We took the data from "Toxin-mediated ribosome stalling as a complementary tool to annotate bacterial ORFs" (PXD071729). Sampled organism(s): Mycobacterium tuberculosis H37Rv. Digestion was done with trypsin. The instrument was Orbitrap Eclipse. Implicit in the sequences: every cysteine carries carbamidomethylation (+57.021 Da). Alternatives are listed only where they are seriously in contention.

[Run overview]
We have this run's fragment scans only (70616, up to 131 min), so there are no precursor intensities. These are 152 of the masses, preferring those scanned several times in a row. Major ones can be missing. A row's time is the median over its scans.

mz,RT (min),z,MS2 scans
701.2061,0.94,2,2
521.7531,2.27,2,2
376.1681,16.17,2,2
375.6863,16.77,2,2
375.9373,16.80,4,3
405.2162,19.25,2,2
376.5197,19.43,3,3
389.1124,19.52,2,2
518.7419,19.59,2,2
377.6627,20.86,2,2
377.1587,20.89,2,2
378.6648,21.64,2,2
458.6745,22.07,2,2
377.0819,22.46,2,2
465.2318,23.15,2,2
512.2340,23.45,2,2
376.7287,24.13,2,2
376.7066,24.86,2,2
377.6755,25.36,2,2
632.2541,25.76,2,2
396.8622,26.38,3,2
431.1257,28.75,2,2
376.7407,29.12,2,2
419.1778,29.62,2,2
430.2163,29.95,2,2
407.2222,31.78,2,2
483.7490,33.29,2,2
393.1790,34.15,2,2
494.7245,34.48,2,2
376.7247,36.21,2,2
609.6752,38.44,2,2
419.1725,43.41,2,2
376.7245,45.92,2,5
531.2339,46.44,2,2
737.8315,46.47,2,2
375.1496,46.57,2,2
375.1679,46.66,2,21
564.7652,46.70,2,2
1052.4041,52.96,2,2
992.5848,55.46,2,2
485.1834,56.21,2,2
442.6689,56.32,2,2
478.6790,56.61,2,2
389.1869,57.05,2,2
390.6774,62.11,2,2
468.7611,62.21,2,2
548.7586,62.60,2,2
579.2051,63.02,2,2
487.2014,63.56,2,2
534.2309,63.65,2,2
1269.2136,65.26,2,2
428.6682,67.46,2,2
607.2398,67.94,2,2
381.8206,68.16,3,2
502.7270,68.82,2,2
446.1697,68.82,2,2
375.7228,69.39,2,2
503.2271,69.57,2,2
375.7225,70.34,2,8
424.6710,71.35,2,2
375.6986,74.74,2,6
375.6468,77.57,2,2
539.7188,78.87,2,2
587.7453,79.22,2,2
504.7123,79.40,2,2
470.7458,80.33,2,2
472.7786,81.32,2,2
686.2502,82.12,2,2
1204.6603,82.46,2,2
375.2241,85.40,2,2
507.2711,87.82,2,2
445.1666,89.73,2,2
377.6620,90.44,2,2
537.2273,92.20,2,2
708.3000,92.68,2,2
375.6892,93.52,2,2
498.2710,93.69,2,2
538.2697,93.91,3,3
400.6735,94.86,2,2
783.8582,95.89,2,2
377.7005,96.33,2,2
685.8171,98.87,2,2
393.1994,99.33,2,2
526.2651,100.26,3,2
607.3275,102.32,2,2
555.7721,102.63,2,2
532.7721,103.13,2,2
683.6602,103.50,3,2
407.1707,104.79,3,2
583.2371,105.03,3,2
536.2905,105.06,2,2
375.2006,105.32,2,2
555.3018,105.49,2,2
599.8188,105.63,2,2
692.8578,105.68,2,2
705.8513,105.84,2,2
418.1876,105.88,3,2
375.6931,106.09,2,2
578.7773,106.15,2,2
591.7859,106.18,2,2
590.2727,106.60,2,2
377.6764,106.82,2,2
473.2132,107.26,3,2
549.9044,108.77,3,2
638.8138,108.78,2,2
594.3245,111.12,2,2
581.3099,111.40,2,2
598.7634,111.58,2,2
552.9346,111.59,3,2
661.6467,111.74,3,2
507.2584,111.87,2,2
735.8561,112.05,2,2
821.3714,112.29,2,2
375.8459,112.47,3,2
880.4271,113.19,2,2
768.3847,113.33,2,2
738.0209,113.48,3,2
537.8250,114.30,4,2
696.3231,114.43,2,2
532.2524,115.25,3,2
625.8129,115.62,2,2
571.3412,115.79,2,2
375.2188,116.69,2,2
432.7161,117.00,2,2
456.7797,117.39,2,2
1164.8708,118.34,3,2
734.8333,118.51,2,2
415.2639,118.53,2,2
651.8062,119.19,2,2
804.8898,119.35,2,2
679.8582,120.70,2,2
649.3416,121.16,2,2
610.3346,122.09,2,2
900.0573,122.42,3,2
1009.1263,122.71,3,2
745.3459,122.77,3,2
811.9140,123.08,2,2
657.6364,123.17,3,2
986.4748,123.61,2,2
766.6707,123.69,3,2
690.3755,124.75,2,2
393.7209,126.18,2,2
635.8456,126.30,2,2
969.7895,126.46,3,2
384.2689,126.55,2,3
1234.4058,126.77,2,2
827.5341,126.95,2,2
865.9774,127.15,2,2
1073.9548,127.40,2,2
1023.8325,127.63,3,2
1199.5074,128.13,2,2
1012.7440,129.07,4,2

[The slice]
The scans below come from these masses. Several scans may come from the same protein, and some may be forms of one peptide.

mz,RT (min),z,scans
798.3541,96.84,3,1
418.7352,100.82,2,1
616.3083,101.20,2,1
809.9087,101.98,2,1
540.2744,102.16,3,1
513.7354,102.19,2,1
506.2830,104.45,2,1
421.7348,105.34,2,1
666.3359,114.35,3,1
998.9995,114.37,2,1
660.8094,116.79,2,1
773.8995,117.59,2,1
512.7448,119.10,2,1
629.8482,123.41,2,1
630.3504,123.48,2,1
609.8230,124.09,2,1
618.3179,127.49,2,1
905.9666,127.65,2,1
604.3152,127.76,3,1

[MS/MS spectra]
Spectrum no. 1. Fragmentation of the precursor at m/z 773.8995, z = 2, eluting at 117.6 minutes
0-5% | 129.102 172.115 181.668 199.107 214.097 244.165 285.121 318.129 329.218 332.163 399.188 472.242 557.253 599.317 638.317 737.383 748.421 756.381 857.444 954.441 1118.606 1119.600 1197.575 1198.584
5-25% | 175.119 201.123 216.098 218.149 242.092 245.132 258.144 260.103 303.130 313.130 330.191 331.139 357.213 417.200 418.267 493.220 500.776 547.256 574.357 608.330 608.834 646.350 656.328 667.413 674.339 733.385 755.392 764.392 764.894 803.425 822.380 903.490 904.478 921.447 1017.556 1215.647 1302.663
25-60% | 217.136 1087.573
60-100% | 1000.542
Sequence: MLSQSPGLSSAELAR
Reliability: secure
Protein: HTH-type transcriptional repressor Rv2887 (Rv2887, P9WME9)
Assignments: 175.119 (y1) | 201.123 (int(LS)) | 216.098 (int(SQ)) | 217.136 (a2) | 245.132 (b2) | 258.144 (int(GLS)) | 285.121 (int(SQS-H2O)) | 303.130 (int(SQS)) | 332.163 (b3) | 500.776 (y10^2) | 547.256 (b5) | 599.317 (y12-H2O^2) | 646.350 (y6) | 733.385 (y7) | 764.894 (precursor-H2O^2) | 903.490 (y9) | 1000.542 (y10) | 1087.573 (y11) | 1302.663 (y13)

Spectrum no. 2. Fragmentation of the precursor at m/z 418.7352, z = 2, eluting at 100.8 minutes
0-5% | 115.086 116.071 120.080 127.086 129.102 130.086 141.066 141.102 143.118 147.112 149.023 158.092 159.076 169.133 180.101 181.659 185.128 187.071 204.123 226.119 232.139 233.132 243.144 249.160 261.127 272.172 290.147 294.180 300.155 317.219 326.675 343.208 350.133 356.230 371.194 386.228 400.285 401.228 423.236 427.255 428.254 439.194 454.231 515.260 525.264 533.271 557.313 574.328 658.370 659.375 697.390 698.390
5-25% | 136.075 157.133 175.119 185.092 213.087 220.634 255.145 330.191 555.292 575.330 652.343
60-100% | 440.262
Sequence: AIPDPAPR
Reliability: secure
Protein: Uncharacterized protein Rv1708 (Rv1708, P9WLT1)
Assignments: 157.133 (a2) | 158.092 (y1-NH3) | 175.119 (y1) | 185.092 (int(PD-CO)) | 185.128 (b2) | 213.087 (int(PD)) | 220.634 (y4^2) | 255.145 (y2-NH3) | 272.172 (y2) | 326.675 (y6^2) | 343.208 (y3) | 423.236 (y4-NH3) | 440.262 (y4) | 555.292 (y5) | 652.343 (y6)

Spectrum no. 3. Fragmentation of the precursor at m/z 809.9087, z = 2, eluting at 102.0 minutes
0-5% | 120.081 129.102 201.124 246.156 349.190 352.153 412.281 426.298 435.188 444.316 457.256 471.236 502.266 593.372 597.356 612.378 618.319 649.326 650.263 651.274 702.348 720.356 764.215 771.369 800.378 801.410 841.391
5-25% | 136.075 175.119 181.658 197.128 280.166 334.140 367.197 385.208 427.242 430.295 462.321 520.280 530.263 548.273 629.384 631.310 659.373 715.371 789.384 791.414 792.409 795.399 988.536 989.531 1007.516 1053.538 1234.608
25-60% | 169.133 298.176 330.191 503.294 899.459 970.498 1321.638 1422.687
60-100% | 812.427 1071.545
Sequence: PVTSYTASPPDNTIR
Reliability: secure
Protein: Putative thiosulfate sulfurtransferase (cysA1, P9WHF9)
Assignments: 136.075 (imm(Y)) | 169.133 (a2) | 175.119 (y1) | 197.128 (b2) | 201.124 (int(VT)) | 280.166 (b3-H2O) | 298.176 (b3) | 334.140 (int(TSY-H2O)) | 352.153 (int(TSY)) | 367.197 (b4-H2O) | 385.208 (b4) | 503.294 (y4) | 520.280 (a5) | 530.263 (b5-H2O) | 548.273 (b5) | 618.319 (y5) | 631.310 (b6-H2O) | 649.326 (b6) | 702.348 (b7-H2O) | 715.371 (y6) | 720.356 (b7) | 789.384 (b8-H2O) | 795.399 (y7-NH3) | 812.427 (y7) | 899.459 (y8) | 970.498 (y9) | 1053.538 (y10-H2O) | 1071.545 (y10) | 1234.608 (y11) | 1321.638 (y12) | 1422.687 (y13)

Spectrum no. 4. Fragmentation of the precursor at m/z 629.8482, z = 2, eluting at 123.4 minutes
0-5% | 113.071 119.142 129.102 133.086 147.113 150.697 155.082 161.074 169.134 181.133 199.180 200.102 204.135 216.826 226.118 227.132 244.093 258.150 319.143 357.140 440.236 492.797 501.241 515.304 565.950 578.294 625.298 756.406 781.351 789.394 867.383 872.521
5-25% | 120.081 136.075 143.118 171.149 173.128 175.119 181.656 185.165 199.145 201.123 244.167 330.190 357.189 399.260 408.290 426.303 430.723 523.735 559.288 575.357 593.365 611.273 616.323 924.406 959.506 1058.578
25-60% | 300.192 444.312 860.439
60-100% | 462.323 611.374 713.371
Sequence: TVVVFPGQGAQR
Reliability: secure
Protein: Type I polyketide synthase (J8J21_07430, A0ABD4PX19)
Assignments: 120.081 (imm(F)) | 173.128 (a2) | 175.119 (y1) | 201.123 (b2) | 300.192 (b3) | 357.189 (y7^2) | 399.260 (b4) | 430.723 (y8^2) | 616.323 (y6) | 713.371 (y7) | 860.439 (y8) | 959.506 (y9) | 1058.578 (y10)

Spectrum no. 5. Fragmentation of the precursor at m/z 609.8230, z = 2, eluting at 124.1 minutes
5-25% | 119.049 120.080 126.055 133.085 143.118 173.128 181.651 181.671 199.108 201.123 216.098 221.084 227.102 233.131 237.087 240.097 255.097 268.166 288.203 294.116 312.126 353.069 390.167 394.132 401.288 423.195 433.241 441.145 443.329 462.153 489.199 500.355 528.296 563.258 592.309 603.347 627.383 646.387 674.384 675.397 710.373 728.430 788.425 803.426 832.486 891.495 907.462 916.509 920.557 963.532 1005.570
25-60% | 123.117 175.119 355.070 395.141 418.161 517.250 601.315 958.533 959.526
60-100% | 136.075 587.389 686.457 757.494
Sequence: YPGLNATEVVR
Reliability: favoured
Protein: Mycosin-3 (mycP3, O53695), if the peptide is right
Assignments: 136.075 (imm(Y)) | 175.119 (y1) | 233.131 (a2) | 528.296 (y10^2) | 601.315 (precursor-NH3^2) | 603.347 (y5) | 674.384 (y6) | 788.425 (y7) | 958.533 (y9)

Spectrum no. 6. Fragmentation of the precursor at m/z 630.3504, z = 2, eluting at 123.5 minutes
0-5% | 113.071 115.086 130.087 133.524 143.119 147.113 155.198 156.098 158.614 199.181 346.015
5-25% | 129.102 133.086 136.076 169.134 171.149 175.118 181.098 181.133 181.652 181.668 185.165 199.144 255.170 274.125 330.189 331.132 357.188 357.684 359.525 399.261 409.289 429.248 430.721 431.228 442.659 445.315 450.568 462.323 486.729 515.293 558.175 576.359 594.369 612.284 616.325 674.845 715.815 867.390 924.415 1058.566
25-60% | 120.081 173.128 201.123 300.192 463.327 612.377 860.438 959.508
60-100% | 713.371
Sequence: TVVVFPGQGAQR as its M+1 isotope
Reliability: secure
Protein: Type I polyketide synthase (J8J21_07430, A0ABD4PX19)
Assignments: 120.081 (imm(F)) | 171.149 (int(VV-CO)) | 173.128 (a2) | 175.118 (y1) | 199.144 (int(VV)) | 201.123 (b2) | 300.192 (b3) | 357.188 (y7^2) | 399.261 (b4) | 430.721 (y8^2) | 616.325 (y6) | 713.371 (y7) | 860.438 (y8) | 959.508 (y9) | 1058.566 (y10)

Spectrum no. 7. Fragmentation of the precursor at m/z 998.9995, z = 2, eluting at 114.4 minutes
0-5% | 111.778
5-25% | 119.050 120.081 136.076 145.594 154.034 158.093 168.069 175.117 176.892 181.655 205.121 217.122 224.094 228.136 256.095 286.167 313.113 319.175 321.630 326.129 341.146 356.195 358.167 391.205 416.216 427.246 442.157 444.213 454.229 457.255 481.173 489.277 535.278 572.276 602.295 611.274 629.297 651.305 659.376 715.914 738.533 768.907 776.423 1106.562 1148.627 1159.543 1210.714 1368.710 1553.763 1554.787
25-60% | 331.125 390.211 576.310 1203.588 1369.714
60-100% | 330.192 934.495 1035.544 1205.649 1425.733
Sequence: DTGGLQGYGLTGTSISVASGR
Reliability: secure
Protein: Type I polyketide synthase (J8J21_07430, A0ABD4PX19)
Assignments: 136.076 (imm(Y)) | 158.093 (y1-NH3) | 175.117 (y1) | 228.136 (int(GGL)) | 256.095 (b3-H2O) | 313.113 (b4-H2O) | 319.175 (y3) | 331.125 (b4) | 356.195 (int(GGLQ)) | 390.211 (y4) | 416.216 (a5) | 444.213 (b5) | 489.277 (y5) | 572.276 (b6) | 576.310 (y6) | 611.274 (b7-H2O) | 629.297 (b7) | 776.423 (y8) | 934.495 (y10) | 1035.544 (y11) | 1148.627 (y12) | 1205.649 (y13) | 1368.710 (y14) | 1369.714 (y14 M+1) | 1425.733 (y15)

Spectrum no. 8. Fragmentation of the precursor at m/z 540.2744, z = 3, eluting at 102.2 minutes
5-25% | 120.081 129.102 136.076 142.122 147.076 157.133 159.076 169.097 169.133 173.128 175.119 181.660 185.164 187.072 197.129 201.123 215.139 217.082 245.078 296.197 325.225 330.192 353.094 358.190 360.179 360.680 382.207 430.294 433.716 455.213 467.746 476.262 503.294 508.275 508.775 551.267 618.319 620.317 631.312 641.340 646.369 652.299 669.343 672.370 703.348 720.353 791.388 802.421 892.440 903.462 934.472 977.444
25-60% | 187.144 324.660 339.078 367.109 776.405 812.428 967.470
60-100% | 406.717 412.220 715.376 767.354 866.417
The same neutral mass as scan 3, at another charge and at about the same time. Shared peaks include that scan's b2, b7, y1, y4, y5, y6 and y7.
Sequence: PVTSYTASPPDNTIR
Reliability: secure
Protein: Putative thiosulfate sulfurtransferase (cysA1, P9WHF9)
Assignments: 136.076 (imm(Y)) | 169.133 (a2) | 175.119 (y1) | 197.129 (b2) | 358.190 (y6^2) | 406.717 (y7^2) | 503.294 (y4) | 618.319 (y5) | 631.312 (b6-H2O) | 715.376 (y6) | 720.353 (b7) | 812.428 (y7)

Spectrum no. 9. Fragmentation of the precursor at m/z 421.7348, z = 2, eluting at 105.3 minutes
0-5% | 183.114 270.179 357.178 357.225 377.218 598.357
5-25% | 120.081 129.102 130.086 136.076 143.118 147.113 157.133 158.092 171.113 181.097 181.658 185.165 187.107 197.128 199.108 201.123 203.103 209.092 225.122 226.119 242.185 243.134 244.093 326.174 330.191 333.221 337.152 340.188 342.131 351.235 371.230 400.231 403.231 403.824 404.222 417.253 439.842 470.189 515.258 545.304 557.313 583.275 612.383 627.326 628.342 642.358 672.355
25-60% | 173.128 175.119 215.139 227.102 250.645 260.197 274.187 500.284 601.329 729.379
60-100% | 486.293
Sequence: LGADPELK
Reliability: secure
Protein: FHA domain-containing protein FhaA (fhaA, P71590)
Assignments: 129.102 (y1-H2O) | 130.086 (y1-NH3) | 143.118 (a2) | 147.113 (y1) | 171.113 (b2) | 242.185 (y2-H2O) | 244.093 (int(GAD)) | 260.197 (y2) | 340.188 (int(PEL)) | 342.131 (int(DPE)) | 357.178 (b4) | 371.230 (y3-H2O) | 486.293 (y4) | 583.275 (b6) | 601.329 (y5) | 672.355 (y6) | 729.379 (y7)

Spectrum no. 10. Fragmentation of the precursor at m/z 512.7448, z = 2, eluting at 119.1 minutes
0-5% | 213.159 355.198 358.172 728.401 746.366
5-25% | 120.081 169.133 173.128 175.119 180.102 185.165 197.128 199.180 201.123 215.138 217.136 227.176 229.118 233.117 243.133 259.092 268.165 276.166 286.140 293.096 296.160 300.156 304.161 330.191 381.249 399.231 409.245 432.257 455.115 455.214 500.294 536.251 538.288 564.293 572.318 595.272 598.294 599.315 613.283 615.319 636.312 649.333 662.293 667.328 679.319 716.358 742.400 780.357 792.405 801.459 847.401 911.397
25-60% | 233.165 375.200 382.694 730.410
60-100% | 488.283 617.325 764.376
Sequence: LM[+15.9949]DLMETR
Reliability: favoured
Other possibilities: LMDLM[+15.9949]ETR (outside chance)
Positional isomers that this scan does not fully resolve.
Protein: DNA translocase FtsK (ftsK, P9WNA3)
Assignments under the best match: 175.119 (y1) | 197.128 (b2-CH4SO) | 276.166 (y2) | 536.251 (y4) | 649.333 (y5) | 847.401 (y7-CH4SO) | 911.397 (y7)

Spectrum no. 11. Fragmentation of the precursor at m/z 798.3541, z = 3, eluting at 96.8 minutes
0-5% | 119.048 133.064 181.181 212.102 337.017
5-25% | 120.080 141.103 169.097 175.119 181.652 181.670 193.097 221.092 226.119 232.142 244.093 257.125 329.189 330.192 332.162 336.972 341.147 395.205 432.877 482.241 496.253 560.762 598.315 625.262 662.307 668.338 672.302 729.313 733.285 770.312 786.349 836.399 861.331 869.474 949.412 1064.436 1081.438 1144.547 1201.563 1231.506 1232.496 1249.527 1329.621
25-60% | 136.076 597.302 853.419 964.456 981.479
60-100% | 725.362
Sequence: PAYPDQGGYDQGYQQGATTYGR
Reliability: secure
Protein: FHA domain-containing protein FhaA (fhaA, P71590)
Assignments: 136.076 (imm(Y)) | 141.103 (a2) | 169.097 (b2) | 175.119 (y1) | 193.097 (int(GY-CO)) | 221.092 (int(GY)) | 232.142 (y2) | 244.093 (int(DQ)) | 257.125 (int(QQ)) | 332.162 (b3) | 341.147 (int(PDQ)) | 395.205 (y3) | 482.241 (y9-H2O^2) | 496.253 (y4) | 597.302 (y5) | 668.338 (y6) | 672.302 (b6) | 725.362 (y7) | 786.349 (b8) | 836.399 (y8-NH3) | 853.419 (y8) | 949.412 (b9) | 964.456 (y9-NH3) | 981.479 (y9) | 1064.436 (b10) | 1144.547 (y10) | 1201.563 (y11) | 1231.506 (b12-H2O) | 1232.496 (b12-NH3) | 1249.527 (b12) | 1329.621 (y12)

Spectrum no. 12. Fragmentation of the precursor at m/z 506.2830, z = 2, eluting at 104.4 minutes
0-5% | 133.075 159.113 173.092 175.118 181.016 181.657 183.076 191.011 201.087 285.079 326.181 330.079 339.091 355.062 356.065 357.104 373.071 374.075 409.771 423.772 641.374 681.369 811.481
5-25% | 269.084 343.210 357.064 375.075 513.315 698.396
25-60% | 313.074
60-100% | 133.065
Sequence: EALGQGIPAR
Reliability: secure
Protein: 5-methyltetrahydropteroyltriglutamate--homocysteine methyltransferase (metE, P9WK07)
Assignments: 173.092 (a2) | 175.118 (y1) | 183.076 (b2-H2O) | 201.087 (b2) | 326.181 (y3-NH3) | 343.210 (y3) | 513.315 (y5) | 641.374 (y6) | 681.369 (y7-NH3) | 698.396 (y7) | 811.481 (y8)

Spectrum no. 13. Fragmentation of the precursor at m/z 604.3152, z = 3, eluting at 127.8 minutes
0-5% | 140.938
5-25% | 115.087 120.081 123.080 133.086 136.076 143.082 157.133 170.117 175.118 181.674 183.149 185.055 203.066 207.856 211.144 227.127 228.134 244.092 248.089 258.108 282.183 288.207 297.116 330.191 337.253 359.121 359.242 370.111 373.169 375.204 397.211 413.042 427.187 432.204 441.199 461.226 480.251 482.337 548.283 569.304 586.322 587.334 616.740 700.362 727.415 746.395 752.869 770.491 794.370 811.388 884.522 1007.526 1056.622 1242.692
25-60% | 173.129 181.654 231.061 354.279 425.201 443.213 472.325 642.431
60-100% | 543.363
Sequence: DDQPLADTANQVALAIR
Reliability: secure
Protein: 5-methyltetrahydropteroyltriglutamate--homocysteine methyltransferase (metE, P9WK07)
Assignments: 175.118 (y1) | 203.066 (a2) | 231.061 (b2) | 282.183 (int(PLA)) | 288.207 (y2) | 359.121 (b3) | 359.242 (y3) | 397.211 (int(PLAD)) | 472.325 (y4) | 543.363 (y5) | 586.322 (y11^2) | 642.431 (y6) | 770.491 (y7) | 884.522 (y8) | 1056.622 (y10) | 1242.692 (y12)

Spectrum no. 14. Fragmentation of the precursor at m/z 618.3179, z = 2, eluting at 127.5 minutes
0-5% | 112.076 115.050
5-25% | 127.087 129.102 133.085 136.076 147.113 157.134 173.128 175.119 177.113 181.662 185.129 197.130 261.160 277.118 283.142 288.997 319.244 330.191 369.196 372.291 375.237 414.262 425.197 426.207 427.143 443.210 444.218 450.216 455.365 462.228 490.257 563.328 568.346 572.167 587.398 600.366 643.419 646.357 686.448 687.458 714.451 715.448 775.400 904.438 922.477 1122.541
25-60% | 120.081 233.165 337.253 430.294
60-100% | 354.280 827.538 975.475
Sequence: IFAEEGVDLSR
Reliability: secure
Protein: Phosphotriesterase homology protein (php, P9WHN9)
Assignments: 120.081 (imm(F)) | 175.119 (y1) | 233.165 (a2) | 261.160 (b2) | 375.237 (y3) | 490.257 (y4) | 646.357 (y6) | 775.400 (y7) | 904.438 (y8) | 975.475 (y9) | 1122.541 (y10)

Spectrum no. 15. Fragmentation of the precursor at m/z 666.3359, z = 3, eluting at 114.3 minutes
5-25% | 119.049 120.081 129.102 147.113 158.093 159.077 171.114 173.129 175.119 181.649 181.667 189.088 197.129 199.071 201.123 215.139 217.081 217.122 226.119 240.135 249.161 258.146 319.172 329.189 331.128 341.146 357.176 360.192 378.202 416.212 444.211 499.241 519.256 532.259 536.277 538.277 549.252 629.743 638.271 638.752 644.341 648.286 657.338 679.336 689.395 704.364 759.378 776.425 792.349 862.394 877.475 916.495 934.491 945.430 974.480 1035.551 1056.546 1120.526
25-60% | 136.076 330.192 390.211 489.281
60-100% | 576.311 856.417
The same neutral mass as scan 7, at another charge and at about the same time. Shared peaks include scan 7's y1, y3, y4, y5, y6, y8, y10 and y11.
Sequence: DTGGLQGYGLTGTSISVASGR
Reliability: secure
Protein: Type I polyketide synthase (J8J21_07430, A0ABD4PX19)
Assignments: 136.076 (imm(Y)) | 158.093 (y1-NH3) | 159.077 (int(TG)) | 171.114 (int(GL)) | 173.129 (int(SI-CO)) | 175.119 (y1) | 189.088 (a2) | 197.129 (int(LT-H2O)) | 199.071 (b2-H2O) | 201.123 (int(SI)) | 215.139 (int(LT)) | 217.081 (b2) | 240.135 (int(SVA-H2O)) | 258.146 (int(SVA)) | 319.172 (y3) | 331.128 (b4) | 390.211 (y4) | 416.212 (a5) | 444.211 (b5) | 489.281 (y5) | 576.311 (y6) | 689.395 (y7) | 704.364 (y15-H2O^2) | 776.425 (y8) | 792.349 (b8) | 877.475 (y9) | 916.495 (y10-H2O) | 934.491 (y10) | 945.430 (b10-NH3) | 1035.551 (y11) | 1120.526 (b12)

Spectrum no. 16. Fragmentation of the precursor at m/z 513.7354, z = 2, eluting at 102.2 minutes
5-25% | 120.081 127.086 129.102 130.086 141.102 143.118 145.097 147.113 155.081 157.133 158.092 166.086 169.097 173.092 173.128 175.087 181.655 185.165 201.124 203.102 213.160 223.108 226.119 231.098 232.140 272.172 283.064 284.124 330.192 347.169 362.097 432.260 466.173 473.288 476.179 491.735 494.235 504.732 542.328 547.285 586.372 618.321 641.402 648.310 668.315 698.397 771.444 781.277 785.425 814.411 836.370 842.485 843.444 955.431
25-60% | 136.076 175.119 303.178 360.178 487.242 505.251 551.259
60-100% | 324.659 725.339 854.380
Sequence: ATEGYW[+15.9949]AGR
Reliability: probable
Protein: 5-methyltetrahydropteroyltriglutamate--homocysteine methyltransferase (metE, P9WK07)
Assignments: 136.076 (imm(Y)) | 145.097 (a2) | 155.081 (b2-H2O) | 158.092 (y1-NH3) | 173.092 (b2) | 175.119 (y1) | 203.102 (int(TE-CO)) | 231.098 (int(TE)) | 232.140 (y2) | 284.124 (b3-H2O) | 303.178 (y3) | 487.242 (y4-H2O) | 504.732 (precursor-H2O^2) | 505.251 (y4) | 668.315 (y5) | 725.339 (y6) | 836.370 (y7-H2O) | 854.380 (y7) | 955.431 (y8)

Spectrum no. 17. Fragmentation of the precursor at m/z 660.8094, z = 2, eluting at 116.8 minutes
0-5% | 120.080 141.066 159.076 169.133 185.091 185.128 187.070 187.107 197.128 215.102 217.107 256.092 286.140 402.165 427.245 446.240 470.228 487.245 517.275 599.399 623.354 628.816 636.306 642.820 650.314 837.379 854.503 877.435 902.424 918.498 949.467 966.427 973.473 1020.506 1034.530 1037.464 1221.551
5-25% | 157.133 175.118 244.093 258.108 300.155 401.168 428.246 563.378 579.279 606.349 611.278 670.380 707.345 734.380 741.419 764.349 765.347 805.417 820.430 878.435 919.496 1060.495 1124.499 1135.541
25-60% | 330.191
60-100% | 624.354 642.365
Sequence: VPSAEEM[+15.9949]ADSLR
Reliability: probable
Protein: 5-methyltetrahydropteroyltriglutamate--homocysteine methyltransferase (metE, P9WK07)
Assignments: 169.133 (a2) | 175.118 (y1) | 197.128 (b2) | 579.279 (y11-CH4SO^2) | 611.278 (y11^2) | 628.816 (precursor-CH4SO^2) | 837.379 (y7) | 902.424 (y8-CH4SO) | 966.427 (y8) | 1037.464 (y9) | 1060.495 (y10-CH4SO) | 1124.499 (y10) | 1221.551 (y11)
Probably co-isolated: ADVDVLAMQETK, charge 2, m/z 660.33; its peaks: 286.140 (b3) | 401.168 (b4) | 636.306 (y5) | 707.345 (y6) | 820.430 (y7) | 919.496 (y8) | 1034.530 (y9)

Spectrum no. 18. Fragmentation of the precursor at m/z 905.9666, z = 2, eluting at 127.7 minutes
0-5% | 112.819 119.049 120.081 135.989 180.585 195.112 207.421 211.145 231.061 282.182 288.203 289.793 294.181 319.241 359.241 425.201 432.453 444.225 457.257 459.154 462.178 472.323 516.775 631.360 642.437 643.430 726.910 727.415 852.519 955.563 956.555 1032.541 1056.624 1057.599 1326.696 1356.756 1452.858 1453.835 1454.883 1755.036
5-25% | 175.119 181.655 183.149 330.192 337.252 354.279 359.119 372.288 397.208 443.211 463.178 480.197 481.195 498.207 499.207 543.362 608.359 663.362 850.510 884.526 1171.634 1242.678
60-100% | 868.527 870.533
The same neutral mass as scan 13, at another charge and at about the same time. Recurring here: scan 13's y2, y3, y4, y5, y6, y8, y10 and y12.
Sequence: DDQPLADTANQVALAIR
Reliability: probable
Protein: 5-methyltetrahydropteroyltriglutamate--homocysteine methyltransferase (metE, P9WK07)
Assignments: 175.119 (y1) | 231.061 (b2) | 288.203 (y2) | 359.119 (b3) | 359.241 (y3) | 472.323 (y4) | 543.362 (y5) | 642.437 (y6) | 726.910 (y14^2) | 727.415 (y14^2 M+1) | 884.526 (y8) | 955.563 (y9) | 1056.624 (y10) | 1171.634 (y11) | 1242.678 (y12)

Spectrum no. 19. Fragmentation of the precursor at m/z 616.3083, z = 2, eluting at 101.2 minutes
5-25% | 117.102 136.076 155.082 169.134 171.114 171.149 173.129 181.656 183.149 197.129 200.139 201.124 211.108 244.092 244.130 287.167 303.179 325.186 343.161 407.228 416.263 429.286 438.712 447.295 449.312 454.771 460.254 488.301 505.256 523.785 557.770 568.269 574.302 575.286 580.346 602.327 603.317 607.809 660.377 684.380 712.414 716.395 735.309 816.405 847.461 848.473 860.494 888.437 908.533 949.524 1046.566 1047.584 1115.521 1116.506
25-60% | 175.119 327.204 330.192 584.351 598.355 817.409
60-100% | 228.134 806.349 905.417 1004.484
Sequence: VQVVACDVADR
Reliability: secure
Protein: Type I polyketide synthase (J8J21_07430, A0ABD4PX19)
Assignments: 171.114 (int(VA)) | 175.119 (y1) | 200.139 (a2) | 211.108 (b2-NH3) | 228.134 (b2) | 327.204 (b3) | 460.254 (y4) | 557.770 (y10-H2O^2) | 575.286 (y5) | 735.309 (y6) | 806.349 (y7) | 905.417 (y8) | 1004.484 (y9) | 1115.521 (y10-NH3)

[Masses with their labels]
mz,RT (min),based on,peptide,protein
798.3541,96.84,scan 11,PAYPDQGGYDQGYQQGATTYGR,fhaA
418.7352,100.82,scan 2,AIPDPAPR,Rv1708
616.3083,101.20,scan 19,VQVVACDVADR,Type I polyketide synthase (A0ABD4PX19)
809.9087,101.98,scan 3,PVTSYTASPPDNTIR,cysA1
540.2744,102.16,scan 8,PVTSYTASPPDNTIR,cysA1
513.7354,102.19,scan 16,ATEGYW[+15.9949]AGR,metE
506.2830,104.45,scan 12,EALGQGIPAR,metE
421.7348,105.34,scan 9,LGADPELK,fhaA
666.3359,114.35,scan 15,DTGGLQGYGLTGTSISVASGR,Type I polyketide synthase (A0ABD4PX19)
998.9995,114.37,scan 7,DTGGLQGYGLTGTSISVASGR,Type I polyketide synthase (A0ABD4PX19)
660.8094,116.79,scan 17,VPSAEEM[+15.9949]ADSLR,metE
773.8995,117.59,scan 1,MLSQSPGLSSAELAR,Rv2887
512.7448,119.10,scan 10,LM[+15.9949]DLMETR (site uncertain),ftsK
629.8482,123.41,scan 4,TVVVFPGQGAQR,Type I polyketide synthase (A0ABD4PX19)
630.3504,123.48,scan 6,TVVVFPGQGAQR as its M+1 isotope,Type I polyketide synthase (A0ABD4PX19)
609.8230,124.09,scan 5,YPGLNATEVVR (uncertain),"mycP3, if the peptide is right"
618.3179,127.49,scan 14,IFAEEGVDLSR,php
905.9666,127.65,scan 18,DDQPLADTANQVALAIR,metE
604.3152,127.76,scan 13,DDQPLADTANQVALAIR,metE

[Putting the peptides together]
- Scans 4, 6, 7, 15 and 19: 3 peptides of Type I polyketide synthase (J8J21_07430, A0ABD4PX19). These scans cover residues 171-191, 574-585 and 1774-1784 of its 2107 residues.
- Scans 9 and 11: 2 peptides of FHA domain-containing protein FhaA (fhaA, P71590). These scans cover residues 74-81 and 346-367 of its 527 residues.
- Scans 12, 13, 16, 17 and 18: 4 peptides of 5-methyltetrahydropteroyltriglutamate--homocysteine methyltransferase (metE, P9WK07). These scans cover residues 29-37, 150-159, 572-588 and 704-715 of its 759 residues.